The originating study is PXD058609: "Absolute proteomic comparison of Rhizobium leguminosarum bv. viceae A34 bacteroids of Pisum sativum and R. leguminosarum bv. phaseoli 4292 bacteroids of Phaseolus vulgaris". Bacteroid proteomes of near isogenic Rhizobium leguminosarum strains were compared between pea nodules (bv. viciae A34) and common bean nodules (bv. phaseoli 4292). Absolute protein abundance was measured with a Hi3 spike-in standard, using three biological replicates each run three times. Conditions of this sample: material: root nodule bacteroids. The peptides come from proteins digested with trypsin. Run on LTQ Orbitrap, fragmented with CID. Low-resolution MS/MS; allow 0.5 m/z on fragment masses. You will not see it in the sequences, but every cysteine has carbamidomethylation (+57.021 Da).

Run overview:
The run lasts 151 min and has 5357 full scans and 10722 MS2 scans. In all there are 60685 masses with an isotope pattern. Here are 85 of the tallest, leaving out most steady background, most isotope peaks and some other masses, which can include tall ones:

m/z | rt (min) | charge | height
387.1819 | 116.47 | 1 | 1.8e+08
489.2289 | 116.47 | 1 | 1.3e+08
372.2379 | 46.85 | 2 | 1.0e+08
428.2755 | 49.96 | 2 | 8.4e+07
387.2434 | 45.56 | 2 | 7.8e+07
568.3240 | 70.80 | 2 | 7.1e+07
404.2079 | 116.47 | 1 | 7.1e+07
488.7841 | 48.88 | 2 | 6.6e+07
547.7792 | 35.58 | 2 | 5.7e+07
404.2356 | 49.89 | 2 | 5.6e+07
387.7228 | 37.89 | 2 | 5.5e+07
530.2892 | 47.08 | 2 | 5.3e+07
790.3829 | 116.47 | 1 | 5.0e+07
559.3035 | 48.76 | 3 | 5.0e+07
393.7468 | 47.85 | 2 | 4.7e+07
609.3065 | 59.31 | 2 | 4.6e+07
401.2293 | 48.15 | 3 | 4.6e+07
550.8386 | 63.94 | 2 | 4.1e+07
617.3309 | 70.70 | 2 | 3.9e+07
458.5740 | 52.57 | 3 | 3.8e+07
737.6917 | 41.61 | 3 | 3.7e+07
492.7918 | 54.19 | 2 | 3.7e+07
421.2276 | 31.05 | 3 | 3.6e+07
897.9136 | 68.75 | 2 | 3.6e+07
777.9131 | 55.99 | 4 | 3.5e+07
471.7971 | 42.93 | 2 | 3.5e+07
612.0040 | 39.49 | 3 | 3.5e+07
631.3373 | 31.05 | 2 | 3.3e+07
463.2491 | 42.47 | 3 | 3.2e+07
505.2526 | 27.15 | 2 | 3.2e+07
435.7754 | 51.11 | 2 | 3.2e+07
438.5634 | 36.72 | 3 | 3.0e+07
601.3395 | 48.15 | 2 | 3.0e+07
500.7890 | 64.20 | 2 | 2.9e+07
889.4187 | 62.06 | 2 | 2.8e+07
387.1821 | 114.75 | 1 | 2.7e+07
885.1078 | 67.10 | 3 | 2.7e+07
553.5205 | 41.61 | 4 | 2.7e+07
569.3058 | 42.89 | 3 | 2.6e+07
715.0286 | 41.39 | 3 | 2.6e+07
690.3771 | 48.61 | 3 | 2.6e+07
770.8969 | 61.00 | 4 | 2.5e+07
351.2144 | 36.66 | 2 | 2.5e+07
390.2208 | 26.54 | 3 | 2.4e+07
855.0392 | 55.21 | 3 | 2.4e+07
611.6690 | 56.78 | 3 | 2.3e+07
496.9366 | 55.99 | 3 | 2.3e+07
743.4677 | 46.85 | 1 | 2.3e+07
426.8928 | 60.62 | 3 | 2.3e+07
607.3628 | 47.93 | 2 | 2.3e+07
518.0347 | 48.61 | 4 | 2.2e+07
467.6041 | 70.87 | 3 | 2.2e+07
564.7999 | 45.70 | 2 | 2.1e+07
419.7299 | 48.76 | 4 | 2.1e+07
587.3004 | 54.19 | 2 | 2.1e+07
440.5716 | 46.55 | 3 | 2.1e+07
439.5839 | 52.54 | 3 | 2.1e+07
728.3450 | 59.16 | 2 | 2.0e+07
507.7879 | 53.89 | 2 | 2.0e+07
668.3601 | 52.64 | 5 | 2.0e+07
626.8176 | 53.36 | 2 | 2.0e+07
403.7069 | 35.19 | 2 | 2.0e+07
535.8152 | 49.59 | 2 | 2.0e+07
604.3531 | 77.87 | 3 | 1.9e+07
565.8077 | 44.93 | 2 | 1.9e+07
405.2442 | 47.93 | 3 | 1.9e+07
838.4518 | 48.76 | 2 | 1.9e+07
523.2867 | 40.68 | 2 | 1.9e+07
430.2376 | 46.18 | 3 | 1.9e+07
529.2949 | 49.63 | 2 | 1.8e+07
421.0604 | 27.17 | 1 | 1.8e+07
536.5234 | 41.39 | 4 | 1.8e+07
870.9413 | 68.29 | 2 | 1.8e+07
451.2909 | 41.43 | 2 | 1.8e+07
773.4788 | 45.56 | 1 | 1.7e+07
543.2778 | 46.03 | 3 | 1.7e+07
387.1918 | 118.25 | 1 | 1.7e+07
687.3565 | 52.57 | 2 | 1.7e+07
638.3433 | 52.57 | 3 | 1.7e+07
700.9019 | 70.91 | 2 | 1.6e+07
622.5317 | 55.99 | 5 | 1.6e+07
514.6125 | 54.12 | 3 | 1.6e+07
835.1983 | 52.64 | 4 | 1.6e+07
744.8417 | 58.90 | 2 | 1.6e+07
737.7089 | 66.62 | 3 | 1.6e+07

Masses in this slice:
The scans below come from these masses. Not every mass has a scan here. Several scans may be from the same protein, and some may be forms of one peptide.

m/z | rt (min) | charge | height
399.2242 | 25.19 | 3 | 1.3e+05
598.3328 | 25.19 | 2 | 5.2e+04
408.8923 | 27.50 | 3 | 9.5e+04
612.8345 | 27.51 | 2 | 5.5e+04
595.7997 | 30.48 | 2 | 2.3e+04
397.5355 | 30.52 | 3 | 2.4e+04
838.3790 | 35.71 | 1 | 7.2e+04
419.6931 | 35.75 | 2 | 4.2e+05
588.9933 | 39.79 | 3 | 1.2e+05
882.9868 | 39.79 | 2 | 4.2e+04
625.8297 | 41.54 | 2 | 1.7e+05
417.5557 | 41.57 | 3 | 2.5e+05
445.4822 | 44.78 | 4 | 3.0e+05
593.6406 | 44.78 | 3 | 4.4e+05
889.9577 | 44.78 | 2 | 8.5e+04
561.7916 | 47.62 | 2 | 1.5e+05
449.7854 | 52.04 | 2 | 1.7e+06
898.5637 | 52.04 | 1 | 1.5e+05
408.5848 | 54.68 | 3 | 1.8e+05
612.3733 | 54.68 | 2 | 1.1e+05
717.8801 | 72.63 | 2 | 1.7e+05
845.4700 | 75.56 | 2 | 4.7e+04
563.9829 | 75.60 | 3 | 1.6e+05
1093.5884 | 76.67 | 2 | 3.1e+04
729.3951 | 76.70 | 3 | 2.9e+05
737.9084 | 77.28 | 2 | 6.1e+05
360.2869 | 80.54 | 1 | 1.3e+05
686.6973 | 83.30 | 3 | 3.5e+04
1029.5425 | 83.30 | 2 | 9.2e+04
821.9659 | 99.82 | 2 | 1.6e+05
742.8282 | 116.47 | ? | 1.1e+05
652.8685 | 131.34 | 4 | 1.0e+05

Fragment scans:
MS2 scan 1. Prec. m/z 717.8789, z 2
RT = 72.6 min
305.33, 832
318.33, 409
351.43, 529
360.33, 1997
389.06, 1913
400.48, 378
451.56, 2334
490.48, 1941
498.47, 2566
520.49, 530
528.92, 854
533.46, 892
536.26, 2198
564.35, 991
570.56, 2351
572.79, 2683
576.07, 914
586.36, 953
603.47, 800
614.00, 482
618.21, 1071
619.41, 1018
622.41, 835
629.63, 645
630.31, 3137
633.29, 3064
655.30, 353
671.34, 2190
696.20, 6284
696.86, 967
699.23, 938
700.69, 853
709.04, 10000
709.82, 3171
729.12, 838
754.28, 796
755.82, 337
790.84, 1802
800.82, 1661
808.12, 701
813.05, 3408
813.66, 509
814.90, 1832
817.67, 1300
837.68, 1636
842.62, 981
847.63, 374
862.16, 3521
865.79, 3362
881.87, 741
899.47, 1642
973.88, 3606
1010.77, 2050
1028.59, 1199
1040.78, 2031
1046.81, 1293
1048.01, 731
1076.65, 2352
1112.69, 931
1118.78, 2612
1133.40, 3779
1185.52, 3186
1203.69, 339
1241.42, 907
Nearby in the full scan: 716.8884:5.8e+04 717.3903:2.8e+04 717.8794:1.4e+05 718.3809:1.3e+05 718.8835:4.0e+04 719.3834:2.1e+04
Annotated peaks: y4 (360.33) | y6 +PI (570.56) | y9 +SQG (842.62) | y10 +G (899.47) | y11 +F (1046.81) | b3 +GFL (318.33) | b5 +AF (536.26) | b13 (1203.69) | y11-18 (1028.59) | b9-18 (847.63) | parent-18(2+) (709.04)
Rank 1: GFLAFGSQGPIGAGR (confidence 99%)
From: Autoinducer 2 ABC transporter substrate-binding protein (EHI47_17850, A0A444HYB0)

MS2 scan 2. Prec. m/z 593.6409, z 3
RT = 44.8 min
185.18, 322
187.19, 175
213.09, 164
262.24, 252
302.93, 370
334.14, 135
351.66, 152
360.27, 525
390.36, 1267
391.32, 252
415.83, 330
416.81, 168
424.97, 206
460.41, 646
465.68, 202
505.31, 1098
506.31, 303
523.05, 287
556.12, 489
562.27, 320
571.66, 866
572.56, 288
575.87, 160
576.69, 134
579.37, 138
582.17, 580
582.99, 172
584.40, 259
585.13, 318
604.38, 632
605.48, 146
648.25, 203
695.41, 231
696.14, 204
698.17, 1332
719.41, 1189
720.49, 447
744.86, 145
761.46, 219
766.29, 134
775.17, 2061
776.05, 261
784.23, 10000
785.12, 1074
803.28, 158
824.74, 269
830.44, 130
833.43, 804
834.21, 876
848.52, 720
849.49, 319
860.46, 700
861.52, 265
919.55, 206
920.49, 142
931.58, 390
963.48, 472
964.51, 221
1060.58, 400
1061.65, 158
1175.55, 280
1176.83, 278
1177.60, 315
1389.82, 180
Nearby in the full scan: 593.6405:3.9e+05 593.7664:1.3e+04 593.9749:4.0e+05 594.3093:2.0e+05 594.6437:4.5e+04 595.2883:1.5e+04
Annotated peaks: y2 +SR (262.24) | y3 +K (390.36) | y4 +D (505.31) | y5 +V (604.38) | y5(2+) (302.93) | y6 +D (719.41) | y6(2+) (360.27) | y7 +E (848.52) | y7(2+) (424.97) | y8 +A (919.55) | y8(2+) (460.41) | y12(2+) (698.17) | y14(2+) +GD (784.23) | y15(2+) +V (833.43) | b7 (761.46) | b8 +V (860.46) | b9 +A (931.58) | b10 +E (1060.58) | b11 +D (1175.55) | b13(2+) +VD (695.41) | y14-18(2+) (775.17) | a2 (185.18) | y3+i (391.32) | y4+i (506.31) | y5+i (605.48) | y6+i (720.49) | y7+i (849.49) | b8+i (861.52) | y8+i (920.49) | b10+i (1061.65)
Rank 1: LVGDRYGVAEDVDKSR (confidence 99%)
From: Autoinducer 2 ABC transporter substrate-binding protein (EHI47_17850, A0A444HYB0)

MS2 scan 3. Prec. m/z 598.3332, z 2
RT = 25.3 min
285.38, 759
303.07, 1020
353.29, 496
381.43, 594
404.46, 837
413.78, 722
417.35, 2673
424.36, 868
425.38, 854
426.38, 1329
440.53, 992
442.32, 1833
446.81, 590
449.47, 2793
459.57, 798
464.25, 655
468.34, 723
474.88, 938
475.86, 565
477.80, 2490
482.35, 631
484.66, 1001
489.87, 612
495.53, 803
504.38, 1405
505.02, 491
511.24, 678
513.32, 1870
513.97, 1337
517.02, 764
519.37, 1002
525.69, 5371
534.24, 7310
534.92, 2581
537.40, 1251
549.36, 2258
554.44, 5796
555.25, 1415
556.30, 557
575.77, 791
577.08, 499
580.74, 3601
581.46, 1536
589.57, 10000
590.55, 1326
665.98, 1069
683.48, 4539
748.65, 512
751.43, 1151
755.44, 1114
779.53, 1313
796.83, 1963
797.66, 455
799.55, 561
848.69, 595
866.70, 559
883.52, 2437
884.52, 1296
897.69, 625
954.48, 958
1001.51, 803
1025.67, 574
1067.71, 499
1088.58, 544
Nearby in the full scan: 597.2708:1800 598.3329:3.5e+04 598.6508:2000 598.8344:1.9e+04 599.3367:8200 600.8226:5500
Annotated peaks: y3 +NRK (417.35) | y4 +H (554.44) | y5 +E (683.48) | y7 +SI (883.52) | y7(2+) (442.32) | y8 +A (954.48) | y8(2+) (477.80) | y9 +A (1025.67) | b6 (513.32) | b8 +EH (779.53) | b10(2+) +NR (525.69) | y4-17 (537.40) | parent-18(2+) (589.57) | y4+i (555.25) | y7+i (884.52)
Rank 1: VAAASIEHNRK (confidence 99%)
From: Aldehyde dehydrogenase (A4U53_02900, A0A179BSX8)

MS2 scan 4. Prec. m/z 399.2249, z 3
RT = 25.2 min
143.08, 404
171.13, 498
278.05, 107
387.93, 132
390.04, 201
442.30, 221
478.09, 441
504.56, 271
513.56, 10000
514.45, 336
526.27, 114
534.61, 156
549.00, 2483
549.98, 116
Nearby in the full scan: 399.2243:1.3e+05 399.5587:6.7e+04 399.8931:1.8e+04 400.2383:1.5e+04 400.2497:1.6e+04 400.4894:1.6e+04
Annotated peaks: y7(2+) (442.30) | y8(2+) +A (478.09) | y9(2+) +A (513.56) | y10(2+) +A (549.00) | b2 +VA (171.13) | a2 (143.08)
Rank 1: VAAASIEHNRK (confidence 99%)
From: Aldehyde dehydrogenase (A4U53_02900, A0A179BSX8)

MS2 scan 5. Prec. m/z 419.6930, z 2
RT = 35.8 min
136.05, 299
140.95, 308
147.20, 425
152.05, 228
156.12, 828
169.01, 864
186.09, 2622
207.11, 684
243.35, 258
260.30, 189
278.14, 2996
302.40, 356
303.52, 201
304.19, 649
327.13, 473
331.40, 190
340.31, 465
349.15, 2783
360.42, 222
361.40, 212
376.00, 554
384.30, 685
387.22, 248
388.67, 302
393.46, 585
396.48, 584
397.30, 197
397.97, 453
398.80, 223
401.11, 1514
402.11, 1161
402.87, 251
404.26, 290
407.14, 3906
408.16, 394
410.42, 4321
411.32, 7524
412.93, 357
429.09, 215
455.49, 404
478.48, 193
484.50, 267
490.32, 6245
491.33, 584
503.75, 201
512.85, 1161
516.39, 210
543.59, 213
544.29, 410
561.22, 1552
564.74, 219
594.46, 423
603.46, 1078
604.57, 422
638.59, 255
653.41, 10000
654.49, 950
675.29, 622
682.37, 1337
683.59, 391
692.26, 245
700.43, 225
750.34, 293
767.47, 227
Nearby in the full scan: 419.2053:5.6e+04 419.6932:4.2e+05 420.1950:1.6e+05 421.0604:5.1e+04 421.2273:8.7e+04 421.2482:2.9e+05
Annotated peaks: y1 +K (147.20) | y2 +M (278.14) | y4 +PD (490.32) | y5 +Y (653.41) | b2 +AN (186.09) | b3 +Y (349.15) | b5 +PD (561.22) | b6 +M (692.26) | y6-17 (750.34) | b2-17 (169.01) | b4-17 (429.09) | b5-17 (544.29) | b6-17 (675.29) | parent-18(2+) (410.42) | immonium Y (136.05) | y4+i (491.33) | y5+i (654.49)
Rank 1: ANYPDMK (confidence 99%)
From: Autoinducer 2 ABC transporter substrate-binding protein (EHI47_17850, A0A444HYB0)

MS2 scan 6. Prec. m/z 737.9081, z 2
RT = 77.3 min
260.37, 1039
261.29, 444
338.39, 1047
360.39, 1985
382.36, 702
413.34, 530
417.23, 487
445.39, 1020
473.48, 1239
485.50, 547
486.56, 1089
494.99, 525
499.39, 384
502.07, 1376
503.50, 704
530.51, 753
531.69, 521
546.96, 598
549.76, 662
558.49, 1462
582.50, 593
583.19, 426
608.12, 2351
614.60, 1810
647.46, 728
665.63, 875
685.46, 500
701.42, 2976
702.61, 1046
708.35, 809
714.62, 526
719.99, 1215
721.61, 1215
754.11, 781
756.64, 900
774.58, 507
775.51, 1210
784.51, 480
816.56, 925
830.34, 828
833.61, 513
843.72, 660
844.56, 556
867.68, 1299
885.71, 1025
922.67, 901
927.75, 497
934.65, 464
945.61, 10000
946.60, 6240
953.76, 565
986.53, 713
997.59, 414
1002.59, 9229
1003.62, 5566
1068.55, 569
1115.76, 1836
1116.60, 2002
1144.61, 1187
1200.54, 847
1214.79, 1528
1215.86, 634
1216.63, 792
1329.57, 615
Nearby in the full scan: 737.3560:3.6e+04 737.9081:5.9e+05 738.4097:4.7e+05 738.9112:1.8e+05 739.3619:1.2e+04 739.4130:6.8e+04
Annotated peaks: y6 (614.60) | y7 +S (701.42) | y9 +PF (945.61) | y10 +G (1002.59) | y10(2+) (502.07) | y11 +L (1115.76) | y11(2+) (558.49) | y12 +V (1214.79) | y12(2+) (608.12) | b2 +IF (261.29) | b3 +V (360.39) | b4 +L (473.48) | b5 +G (530.51) | b7 +PF (774.58) | y5-18 (499.39) | y9-18 (927.75) | b7-18 (756.64) | b8-18 (843.72) | b10-18 (997.59) | a4 (445.39) | a8 (833.61) | y7+i (702.61) | y9+i (946.60) | y10+i (1003.62) | y12+i (1215.86)
Rank 1: IFVLGPFSPGQGQK (confidence 99%)
From: Autoinducer 2 ABC transporter substrate-binding protein (EHI47_17850, A0A444HYB0)

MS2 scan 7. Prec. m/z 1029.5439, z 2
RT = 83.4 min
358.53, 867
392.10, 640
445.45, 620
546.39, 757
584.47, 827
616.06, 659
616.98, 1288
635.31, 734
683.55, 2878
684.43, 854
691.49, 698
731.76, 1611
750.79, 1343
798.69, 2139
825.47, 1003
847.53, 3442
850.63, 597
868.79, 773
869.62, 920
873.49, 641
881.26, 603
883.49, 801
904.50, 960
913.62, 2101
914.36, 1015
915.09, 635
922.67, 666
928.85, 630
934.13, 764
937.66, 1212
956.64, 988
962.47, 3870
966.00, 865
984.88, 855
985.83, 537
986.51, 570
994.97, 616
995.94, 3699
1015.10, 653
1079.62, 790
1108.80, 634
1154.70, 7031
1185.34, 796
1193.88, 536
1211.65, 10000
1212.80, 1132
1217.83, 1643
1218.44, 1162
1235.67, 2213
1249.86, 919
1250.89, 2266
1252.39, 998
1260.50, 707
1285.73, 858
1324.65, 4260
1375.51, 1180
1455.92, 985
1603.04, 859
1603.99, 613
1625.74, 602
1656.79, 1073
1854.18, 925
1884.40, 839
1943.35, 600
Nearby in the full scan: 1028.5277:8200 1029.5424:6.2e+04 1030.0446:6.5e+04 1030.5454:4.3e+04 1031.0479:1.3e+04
Annotated peaks: y6 (683.55) | y7 +D (798.69) | y8 +A (869.62) | y9 +S (956.64) | y11 +PT (1154.70) | y12 +G (1211.65) | y13 +I (1324.65) | y14 +M (1455.92) | y15 +F (1603.04) | b8 (847.53) | b9 +G (904.50) | b13 (1260.50) | b14 +D (1375.51) | b17 +PAL (1656.79) | y12-18 (1193.88) | y6+i (684.43) | y12+i (1212.80) | y15+i (1603.99)
Rank 1: LGVDAFMIGPTSADPALQVR (confidence 99%)
From: Autoinducer 2 ABC transporter substrate-binding protein (EHI47_17850, A0A444HYB0)

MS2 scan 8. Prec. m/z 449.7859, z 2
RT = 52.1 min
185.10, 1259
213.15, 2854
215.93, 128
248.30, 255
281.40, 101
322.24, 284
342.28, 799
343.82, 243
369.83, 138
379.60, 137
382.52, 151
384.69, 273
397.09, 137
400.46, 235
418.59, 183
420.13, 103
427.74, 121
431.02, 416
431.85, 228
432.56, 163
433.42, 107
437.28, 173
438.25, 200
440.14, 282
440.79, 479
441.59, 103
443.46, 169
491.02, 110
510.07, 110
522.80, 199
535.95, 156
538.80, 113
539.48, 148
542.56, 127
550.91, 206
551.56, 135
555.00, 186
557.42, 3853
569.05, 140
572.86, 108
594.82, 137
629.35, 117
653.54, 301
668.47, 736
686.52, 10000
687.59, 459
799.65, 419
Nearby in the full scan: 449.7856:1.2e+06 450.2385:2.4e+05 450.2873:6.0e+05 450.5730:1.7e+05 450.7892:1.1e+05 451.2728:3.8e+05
Annotated peaks: y2 +TK (248.30) | y5 +PVL (557.42) | y6 +E (686.52) | y6(2+) (343.82) | y7 +L (799.65) | y7(2+) (400.46) | b2 +VL (213.15) | b3 +E (342.28) | y6-18 (668.47) | a2 (185.10) | parent-18(2+) (440.79) | y6+i (687.59)
Rank 1: VLEPVLTK (confidence 99%)
From: Autoinducer 2 ABC transporter substrate-binding protein (EHI47_17850, A0A444HYB0)

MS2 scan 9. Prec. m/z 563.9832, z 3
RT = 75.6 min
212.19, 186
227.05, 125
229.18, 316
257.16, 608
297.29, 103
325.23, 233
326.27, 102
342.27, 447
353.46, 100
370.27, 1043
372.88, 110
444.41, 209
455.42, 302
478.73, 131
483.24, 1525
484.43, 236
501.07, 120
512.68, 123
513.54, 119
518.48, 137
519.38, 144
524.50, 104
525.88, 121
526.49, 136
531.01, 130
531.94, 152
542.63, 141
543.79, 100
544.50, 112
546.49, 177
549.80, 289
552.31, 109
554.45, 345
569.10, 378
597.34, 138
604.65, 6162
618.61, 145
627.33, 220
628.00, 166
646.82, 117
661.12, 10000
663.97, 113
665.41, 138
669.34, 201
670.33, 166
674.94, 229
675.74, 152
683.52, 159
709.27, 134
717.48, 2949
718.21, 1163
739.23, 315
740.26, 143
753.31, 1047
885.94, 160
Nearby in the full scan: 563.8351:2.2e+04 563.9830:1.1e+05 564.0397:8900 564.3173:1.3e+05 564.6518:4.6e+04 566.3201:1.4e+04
Annotated peaks: y10(2+) (569.10) | y11(2+) +A (604.65) | y12(2+) +L (661.12) | y13(2+) +L (717.48) | y14(2+) +A (753.31) | b4 (257.16) | b5 +L (370.27) | b6 +L (483.24) | b7 +A (554.45) | a4 (229.18) | a5 (342.27) | a6 (455.42) | b6+i (484.43)
Rank 1: GGAALLAPEAVDVLTHR (confidence 99%)
From: hydroxymethylpyrimidine kinase (thiD, A0A7M3DLG3)

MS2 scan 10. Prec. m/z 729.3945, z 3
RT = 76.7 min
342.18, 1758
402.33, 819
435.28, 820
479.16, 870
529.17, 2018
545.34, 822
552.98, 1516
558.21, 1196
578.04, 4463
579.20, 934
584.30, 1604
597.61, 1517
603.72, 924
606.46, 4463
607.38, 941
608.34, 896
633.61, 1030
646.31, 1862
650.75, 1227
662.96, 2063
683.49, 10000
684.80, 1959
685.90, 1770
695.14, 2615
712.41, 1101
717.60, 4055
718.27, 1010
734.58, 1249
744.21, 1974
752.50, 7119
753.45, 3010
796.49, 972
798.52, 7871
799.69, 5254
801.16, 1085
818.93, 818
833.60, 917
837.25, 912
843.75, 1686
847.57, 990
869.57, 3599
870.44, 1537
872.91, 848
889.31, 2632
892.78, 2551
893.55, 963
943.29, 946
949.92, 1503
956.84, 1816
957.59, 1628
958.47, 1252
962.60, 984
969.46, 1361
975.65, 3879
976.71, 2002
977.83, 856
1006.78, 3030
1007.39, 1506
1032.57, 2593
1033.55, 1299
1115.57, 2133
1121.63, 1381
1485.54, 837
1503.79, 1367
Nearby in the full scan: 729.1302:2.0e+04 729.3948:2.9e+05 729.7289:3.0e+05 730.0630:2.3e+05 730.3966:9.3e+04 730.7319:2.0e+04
Relative to scan 7, this peptide measures about 128.09 Da heavier. Shared peaks include that scan's y6, y7 and y8. Moved by the same mass: that scan's b8 to 975.65 (b9 here), b9 to 1032.57 (b10 here), b14 to 1503.79 (b15 here).
Annotated peaks: y3 +QVR (402.33) | y6 +PAL (683.49) | y7 +D (798.52) | y8 +A (869.57) | y8(2+) (435.28) | y11(2+) +PTS (578.04) | y12(2+) +G (606.46) | y13(2+) +I (662.96) | b6 (584.30) | b9 +FMI (975.65) | b10 +G (1032.57) | b14(2+) (695.14) | b15 +D (1503.79) | b15(2+) (752.50) | b16(2+) +P (801.16) | b20(2+) (1006.78) | y7+i (799.69) | y8+i (870.44) | b9+i (976.71) | b10+i (1033.55)
Rank 1: KLGVDAFMIGPTSADPALQVR (confidence 99%)
From: Autoinducer 2 ABC transporter substrate-binding protein (EHI47_17850, A0A444HYB0)

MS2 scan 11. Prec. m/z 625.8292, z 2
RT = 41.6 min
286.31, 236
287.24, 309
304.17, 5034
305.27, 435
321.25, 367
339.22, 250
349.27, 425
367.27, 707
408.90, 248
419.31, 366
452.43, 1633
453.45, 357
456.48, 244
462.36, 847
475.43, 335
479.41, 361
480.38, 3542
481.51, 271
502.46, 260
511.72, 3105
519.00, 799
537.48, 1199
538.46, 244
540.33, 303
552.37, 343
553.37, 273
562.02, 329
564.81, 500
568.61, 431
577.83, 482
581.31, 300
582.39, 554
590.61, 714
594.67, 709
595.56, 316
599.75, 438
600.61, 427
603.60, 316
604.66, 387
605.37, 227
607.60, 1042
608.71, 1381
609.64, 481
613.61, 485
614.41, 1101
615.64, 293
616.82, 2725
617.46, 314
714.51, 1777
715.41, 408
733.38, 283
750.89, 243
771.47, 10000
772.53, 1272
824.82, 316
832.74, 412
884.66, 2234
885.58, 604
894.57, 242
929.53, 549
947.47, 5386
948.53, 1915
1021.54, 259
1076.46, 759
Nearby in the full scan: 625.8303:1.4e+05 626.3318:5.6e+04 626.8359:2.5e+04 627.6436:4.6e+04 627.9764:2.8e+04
Annotated peaks: y2 +ER (304.17) | y3 +D (419.31) | y6 +PVV (714.51) | y7 +G (771.47) | y8 +I (884.66) | y9 +H (1021.54) | y9(2+) (511.72) | b4 (367.27) | b5 +I (480.38) | b6 +G (537.48) | b8 +PV (733.38) | b9 +V (832.74) | b10 +D (947.47) | y2-18 (286.31) | y2-17 (287.24) | b4-18 (349.27) | b5-18 (462.36) | b10-18 (929.53) | a4 (339.22) | a5 (452.43) | parent-18(2+) (616.82) | b5+i (481.51) | b6+i (538.46) | y7+i (772.53) | y8+i (885.58) | b10+i (948.53)
Rank 1: AGTHIGPVVDER (confidence 99%)
From: Aldehyde dehydrogenase (A4U53_02900, A0A179BSX8)

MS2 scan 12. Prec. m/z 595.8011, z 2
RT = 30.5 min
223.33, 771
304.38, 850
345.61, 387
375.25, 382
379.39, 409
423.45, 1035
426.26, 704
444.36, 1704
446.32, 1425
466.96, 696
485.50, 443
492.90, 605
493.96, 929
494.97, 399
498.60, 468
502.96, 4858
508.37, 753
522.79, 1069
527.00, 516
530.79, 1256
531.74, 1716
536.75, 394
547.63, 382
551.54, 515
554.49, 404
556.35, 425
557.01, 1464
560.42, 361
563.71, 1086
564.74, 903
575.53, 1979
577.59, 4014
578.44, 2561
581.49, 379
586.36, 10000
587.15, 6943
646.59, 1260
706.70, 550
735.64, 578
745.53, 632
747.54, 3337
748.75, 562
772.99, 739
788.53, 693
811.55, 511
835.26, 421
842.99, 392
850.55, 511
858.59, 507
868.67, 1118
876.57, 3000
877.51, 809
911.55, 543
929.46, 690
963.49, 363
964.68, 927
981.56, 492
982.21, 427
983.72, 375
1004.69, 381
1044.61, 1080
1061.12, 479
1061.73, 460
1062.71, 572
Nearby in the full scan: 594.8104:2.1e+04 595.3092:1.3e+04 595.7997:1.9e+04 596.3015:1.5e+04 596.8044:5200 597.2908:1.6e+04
Annotated peaks: y3 +LDK (375.25) | y4 +A (446.32) | y5 +E (575.53) | y6 +A (646.59) | y7 +T (747.54) | y8 +E (876.57) | y9 +K (1004.69) | y9(2+) (502.96) | b4 (444.36) | b7 +TAE (745.53) | b9 +AL (929.46) | b10 +D (1044.61) | b10(2+) (522.79) | y8-18 (858.59) | y9-18(2+) (493.96) | b4-18 (426.26) | b9-18 (911.55) | a8 (788.53) | parent-18(2+) (586.36) | y8+i (877.51)
Rank 1: GEKETAEALDK (confidence 99%)
From: Transporter substrate-binding domain-containing protein (GUK36_18300, A0A444IKT9)

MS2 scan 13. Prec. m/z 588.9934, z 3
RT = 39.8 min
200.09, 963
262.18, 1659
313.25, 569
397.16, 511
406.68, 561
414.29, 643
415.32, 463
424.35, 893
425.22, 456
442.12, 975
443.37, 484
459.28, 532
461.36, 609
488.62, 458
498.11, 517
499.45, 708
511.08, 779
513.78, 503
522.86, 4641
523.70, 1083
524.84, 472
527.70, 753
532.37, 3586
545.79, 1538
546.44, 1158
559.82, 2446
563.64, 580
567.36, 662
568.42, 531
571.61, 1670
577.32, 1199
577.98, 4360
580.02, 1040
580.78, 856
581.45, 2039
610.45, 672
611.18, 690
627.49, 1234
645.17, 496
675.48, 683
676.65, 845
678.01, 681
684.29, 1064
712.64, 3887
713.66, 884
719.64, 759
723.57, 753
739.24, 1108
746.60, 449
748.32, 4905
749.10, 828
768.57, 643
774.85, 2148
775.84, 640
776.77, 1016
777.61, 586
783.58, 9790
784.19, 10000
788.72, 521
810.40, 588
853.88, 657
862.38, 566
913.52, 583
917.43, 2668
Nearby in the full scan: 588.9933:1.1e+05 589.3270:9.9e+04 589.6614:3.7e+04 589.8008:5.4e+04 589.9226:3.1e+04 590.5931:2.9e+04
Annotated peaks: y4 (459.28) | y8 (913.52) | y9(2+) +I (513.78) | y11(2+) +KV (627.49) | y12(2+) +I (684.29) | y13(2+) +G (712.64) | y14(2+) +A (748.32) | y15(2+) +A (783.58) | y15(3+) (522.86) | b2 +AQ (200.09) | b11(2+) (545.79) | b12(2+) +E (610.45) | y4-17 (442.12)
Rank 1: AQAAGIKVITHESPSQK (confidence 99%)
From: Autoinducer 2 ABC transporter substrate-binding protein (EHI47_17850, A0A444HYB0)

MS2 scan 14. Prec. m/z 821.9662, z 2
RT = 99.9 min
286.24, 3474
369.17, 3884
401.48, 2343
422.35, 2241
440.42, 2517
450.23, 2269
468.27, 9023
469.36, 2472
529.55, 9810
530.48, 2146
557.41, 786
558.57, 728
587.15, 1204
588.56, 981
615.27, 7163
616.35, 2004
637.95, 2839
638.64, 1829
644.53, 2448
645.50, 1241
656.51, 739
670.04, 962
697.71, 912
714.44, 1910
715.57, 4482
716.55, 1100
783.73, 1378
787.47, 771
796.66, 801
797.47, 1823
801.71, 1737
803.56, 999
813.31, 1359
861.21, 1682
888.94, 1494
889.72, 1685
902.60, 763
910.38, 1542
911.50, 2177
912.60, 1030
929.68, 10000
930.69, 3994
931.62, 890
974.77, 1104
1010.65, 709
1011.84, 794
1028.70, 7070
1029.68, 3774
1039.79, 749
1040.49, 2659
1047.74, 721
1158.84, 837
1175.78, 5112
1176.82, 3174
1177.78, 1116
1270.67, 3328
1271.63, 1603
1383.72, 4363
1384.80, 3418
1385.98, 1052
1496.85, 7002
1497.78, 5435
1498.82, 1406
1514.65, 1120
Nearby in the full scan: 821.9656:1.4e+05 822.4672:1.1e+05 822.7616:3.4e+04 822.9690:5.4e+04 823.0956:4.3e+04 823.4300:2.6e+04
Annotated peaks: y4 (529.55) | y5 +D (644.53) | y6 +A (715.57) | y8 +TL (929.68) | y9 +V (1028.70) | y10 +F (1175.78) | y10(2+) (588.56) | y11(2+) +V (637.95) | b4 (369.17) | b5 +V (468.27) | b6 +F (615.27) | b7 +V (714.44) | b12 (1270.67) | b13 +L (1383.72) | b14 +I (1496.85) | y9-18 (1010.65) | y9-17 (1011.84) | b5-18 (450.23) | b8-18 (797.47) | b9-17 (911.50) | a8 (787.47) | parent-18(2+) (813.31) | b5+i (469.36) | y4+i (530.48) | b6+i (616.35) | y5+i (645.50) | y6+i (716.55) | y8+i (930.69) | y9+i (1029.68) | y10+i (1176.82) | b12+i (1271.63) | b13+i (1384.80) | b14+i (1497.78)
Rank 1: [Gln->pyro-Glu]-QAGEVFVTLADRLIK (confidence 99%)
From: Autoinducer 2 ABC transporter substrate-binding protein (EHI47_17850, A0A444HYB0)

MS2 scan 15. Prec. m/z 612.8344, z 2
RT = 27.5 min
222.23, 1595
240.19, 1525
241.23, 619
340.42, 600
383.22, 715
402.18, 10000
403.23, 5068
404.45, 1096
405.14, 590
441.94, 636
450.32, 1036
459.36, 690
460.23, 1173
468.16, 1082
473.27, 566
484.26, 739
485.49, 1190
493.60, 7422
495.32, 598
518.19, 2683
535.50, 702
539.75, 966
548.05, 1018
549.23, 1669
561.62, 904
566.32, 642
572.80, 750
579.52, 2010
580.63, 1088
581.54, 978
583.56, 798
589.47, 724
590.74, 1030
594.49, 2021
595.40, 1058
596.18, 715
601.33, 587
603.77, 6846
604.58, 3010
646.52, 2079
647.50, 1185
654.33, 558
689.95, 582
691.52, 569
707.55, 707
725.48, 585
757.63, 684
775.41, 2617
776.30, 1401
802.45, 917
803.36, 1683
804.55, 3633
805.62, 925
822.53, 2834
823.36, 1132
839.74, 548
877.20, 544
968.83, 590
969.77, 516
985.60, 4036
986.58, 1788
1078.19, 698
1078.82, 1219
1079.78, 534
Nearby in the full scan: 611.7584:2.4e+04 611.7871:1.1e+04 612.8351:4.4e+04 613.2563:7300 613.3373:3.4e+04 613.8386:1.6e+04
Annotated peaks: y5 (518.19) | y6 +K (646.52) | y7 +E (775.41) | y9 +PL (985.60) | y9(2+) (493.60) | b2 +[Gln->pyro-Glu]-QK (240.19) | b4 +PL (450.32) | b5 +E (579.52) | b6 +K (707.55) | b7 +D (822.53) | b10 +AGQ (1078.82) | b2-18 (222.23) | b7-18 (804.55) | parent-18(2+) (603.77) | y7+i (776.30) | b7-18+i (805.62) | b7+i (823.36) | y9+i (986.58) | b10+i (1079.78)
Rank 1: [Gln->pyro-Glu]-QKPLEKDAGQK (confidence 99%)
From: Succinate dehydrogenase [ubiquinone] flavoprotein subunit, mitochondrial (PHAVU_002G029800g, V7CJ40, Phaseolus vulgaris)

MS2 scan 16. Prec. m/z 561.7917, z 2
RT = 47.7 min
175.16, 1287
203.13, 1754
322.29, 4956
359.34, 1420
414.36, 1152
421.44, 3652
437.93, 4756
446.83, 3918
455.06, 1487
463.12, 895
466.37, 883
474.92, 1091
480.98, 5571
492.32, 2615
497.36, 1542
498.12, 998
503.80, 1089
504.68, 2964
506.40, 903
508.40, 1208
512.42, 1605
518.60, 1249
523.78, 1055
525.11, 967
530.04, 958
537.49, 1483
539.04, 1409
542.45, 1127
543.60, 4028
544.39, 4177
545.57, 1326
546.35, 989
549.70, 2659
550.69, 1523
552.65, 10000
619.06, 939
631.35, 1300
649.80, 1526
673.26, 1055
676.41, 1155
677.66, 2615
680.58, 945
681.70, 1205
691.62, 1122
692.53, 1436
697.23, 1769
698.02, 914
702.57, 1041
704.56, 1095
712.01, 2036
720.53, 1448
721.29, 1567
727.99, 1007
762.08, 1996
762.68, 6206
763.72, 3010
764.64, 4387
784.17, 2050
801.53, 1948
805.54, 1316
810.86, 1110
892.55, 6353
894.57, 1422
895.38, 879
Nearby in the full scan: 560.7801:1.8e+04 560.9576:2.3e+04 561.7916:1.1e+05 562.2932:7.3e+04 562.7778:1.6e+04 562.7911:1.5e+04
Annotated peaks: y1 +R (175.16) | y2 +F (322.29) | y3 +V (421.44) | y4 +A (492.32) | y6 +NA (677.66) | y7 +S (764.64) | y8 +Q (892.55) | y8(2+) (446.83) | y9(2+) +M (512.42) | b3 +VMQ (359.34) | b6 +SNA (631.35) | b7 +A (702.57) | b8 +V (801.53) | b5-18 (542.45) | a2 (203.13) | parent-18(2+) (552.65)
Rank 1: VMQSNAAVFR (confidence 99%)
From: Succinate dehydrogenase [ubiquinone] flavoprotein subunit, mitochondrial (PHAVU_002G029800g, V7CJ40, Phaseolus vulgaris)

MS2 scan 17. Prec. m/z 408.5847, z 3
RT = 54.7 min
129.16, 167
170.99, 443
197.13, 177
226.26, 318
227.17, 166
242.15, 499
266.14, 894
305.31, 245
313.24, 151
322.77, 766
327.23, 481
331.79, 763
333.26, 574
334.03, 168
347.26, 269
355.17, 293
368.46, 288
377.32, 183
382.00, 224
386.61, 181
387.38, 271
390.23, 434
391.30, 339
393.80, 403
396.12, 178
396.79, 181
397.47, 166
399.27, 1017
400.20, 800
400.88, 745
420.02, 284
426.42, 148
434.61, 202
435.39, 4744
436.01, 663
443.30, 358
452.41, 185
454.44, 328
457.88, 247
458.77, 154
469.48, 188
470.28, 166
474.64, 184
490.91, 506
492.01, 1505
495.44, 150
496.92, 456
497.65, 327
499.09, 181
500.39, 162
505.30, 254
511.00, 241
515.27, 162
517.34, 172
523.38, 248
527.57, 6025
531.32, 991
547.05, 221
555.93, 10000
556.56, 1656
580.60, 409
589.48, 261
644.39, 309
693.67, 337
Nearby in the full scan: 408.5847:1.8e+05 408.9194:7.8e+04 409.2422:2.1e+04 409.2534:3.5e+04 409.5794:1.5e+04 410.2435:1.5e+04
Annotated peaks: y3 +GTK (305.31) | y5 +PE (531.32) | y5(2+) (266.14) | y6 +L (644.39) | y8(2+) +PK (435.39) | y9(2+) +L (492.01) | y10(2+) +A (527.57) | y11(2+) +G (555.93) | b3 +LGA (242.15) | b4 +L (355.17) | b7(2+) +PKL (347.26)
Rank 1: LGALPKLPEGTK (confidence 99%)
From: ABC transporter substrate-binding protein (DLJ82_5082, A0A2Z4YQW6)

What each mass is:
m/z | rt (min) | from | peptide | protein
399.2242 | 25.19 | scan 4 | VAAASIEHNRK | Aldehyde dehydrogenase (A0A179BSX8)
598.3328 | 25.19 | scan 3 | VAAASIEHNRK | Aldehyde dehydrogenase (A0A179BSX8)
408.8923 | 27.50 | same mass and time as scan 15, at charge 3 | [Gln->pyro-Glu]-QKPLEKDAGQK | Succinate dehydrogenase [ubiquinone] flavoprotein subunit, mitochondrial (V7CJ40)
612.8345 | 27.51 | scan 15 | [Gln->pyro-Glu]-QKPLEKDAGQK | Succinate dehydrogenase [ubiquinone] flavoprotein subunit, mitochondrial (V7CJ40)
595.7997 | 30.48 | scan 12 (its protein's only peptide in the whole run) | GEKETAEALDK | Transporter substrate-binding domain-containing protein (A0A444IKT9) (rests on one peptide)
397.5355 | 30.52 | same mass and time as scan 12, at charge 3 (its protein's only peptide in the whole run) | GEKETAEALDK | Transporter substrate-binding domain-containing protein (A0A444IKT9) (rests on one peptide)
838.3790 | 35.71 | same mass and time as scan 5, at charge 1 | ANYPDMK | Autoinducer 2 ABC transporter substrate-binding protein (A0A444HYB0)
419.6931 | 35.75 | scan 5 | ANYPDMK | Autoinducer 2 ABC transporter substrate-binding protein (A0A444HYB0)
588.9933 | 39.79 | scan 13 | AQAAGIKVITHESPSQK | Autoinducer 2 ABC transporter substrate-binding protein (A0A444HYB0)
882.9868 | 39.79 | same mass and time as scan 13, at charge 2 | AQAAGIKVITHESPSQK | Autoinducer 2 ABC transporter substrate-binding protein (A0A444HYB0)
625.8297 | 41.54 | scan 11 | AGTHIGPVVDER | Aldehyde dehydrogenase (A0A179BSX8)
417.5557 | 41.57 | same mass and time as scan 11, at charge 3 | AGTHIGPVVDER | Aldehyde dehydrogenase (A0A179BSX8)
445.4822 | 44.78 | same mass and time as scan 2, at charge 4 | LVGDRYGVAEDVDKSR | Autoinducer 2 ABC transporter substrate-binding protein (A0A444HYB0)
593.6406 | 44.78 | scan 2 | LVGDRYGVAEDVDKSR | Autoinducer 2 ABC transporter substrate-binding protein (A0A444HYB0)
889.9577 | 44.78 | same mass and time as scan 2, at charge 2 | LVGDRYGVAEDVDKSR | Autoinducer 2 ABC transporter substrate-binding protein (A0A444HYB0)
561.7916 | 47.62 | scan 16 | VMQSNAAVFR | Succinate dehydrogenase [ubiquinone] flavoprotein subunit, mitochondrial (V7CJ40)
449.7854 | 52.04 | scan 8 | VLEPVLTK | Autoinducer 2 ABC transporter substrate-binding protein (A0A444HYB0)
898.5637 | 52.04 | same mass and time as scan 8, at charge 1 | VLEPVLTK | Autoinducer 2 ABC transporter substrate-binding protein (A0A444HYB0)
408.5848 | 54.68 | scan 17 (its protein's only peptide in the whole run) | LGALPKLPEGTK | ABC transporter substrate-binding protein (A0A2Z4YQW6) (rests on one peptide)
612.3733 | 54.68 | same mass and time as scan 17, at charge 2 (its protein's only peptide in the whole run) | LGALPKLPEGTK | ABC transporter substrate-binding protein (A0A2Z4YQW6) (rests on one peptide)
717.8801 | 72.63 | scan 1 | GFLAFGSQGPIGAGR | Autoinducer 2 ABC transporter substrate-binding protein (A0A444HYB0)
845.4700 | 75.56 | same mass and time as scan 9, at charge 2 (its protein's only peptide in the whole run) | GGAALLAPEAVDVLTHR | thiD (rests on one peptide)
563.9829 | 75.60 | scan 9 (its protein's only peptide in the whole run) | GGAALLAPEAVDVLTHR | thiD (rests on one peptide)
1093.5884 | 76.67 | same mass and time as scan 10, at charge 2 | KLGVDAFMIGPTSADPALQVR | Autoinducer 2 ABC transporter substrate-binding protein (A0A444HYB0)
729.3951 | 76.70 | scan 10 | KLGVDAFMIGPTSADPALQVR | Autoinducer 2 ABC transporter substrate-binding protein (A0A444HYB0)
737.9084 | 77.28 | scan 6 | IFVLGPFSPGQGQK | Autoinducer 2 ABC transporter substrate-binding protein (A0A444HYB0)
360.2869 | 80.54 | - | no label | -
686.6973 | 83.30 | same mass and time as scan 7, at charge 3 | LGVDAFMIGPTSADPALQVR | Autoinducer 2 ABC transporter substrate-binding protein (A0A444HYB0)
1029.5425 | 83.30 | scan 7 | LGVDAFMIGPTSADPALQVR | Autoinducer 2 ABC transporter substrate-binding protein (A0A444HYB0)
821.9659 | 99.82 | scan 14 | [Gln->pyro-Glu]-QAGEVFVTLADRLIK | Autoinducer 2 ABC transporter substrate-binding protein (A0A444HYB0)
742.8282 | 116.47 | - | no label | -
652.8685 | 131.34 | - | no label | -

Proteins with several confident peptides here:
- Scans 1, 2, 5, 6, 7, 8, 10, 13 and 14: 9 peptides of Autoinducer 2 ABC transporter substrate-binding protein (EHI47_17850, A0A444HYB0). These scans cover residues 55-75, 97-121, 178-200, 215-229, 240-253 and 270-284 of its 328 residues.
- Scans 3, 4 and 11: 2 peptides of Aldehyde dehydrogenase (A4U53_02900, A0A179BSX8). These scans cover residues 232-242 and 315-326 of its 477 residues.
- Scans 15 and 16: 2 peptides of Succinate dehydrogenase [ubiquinone] flavoprotein subunit, mitochondrial (PHAVU_002G029800g, V7CJ40, Phaseolus vulgaris). These scans cover residues 468-478 and 505-514 of its 631 residues.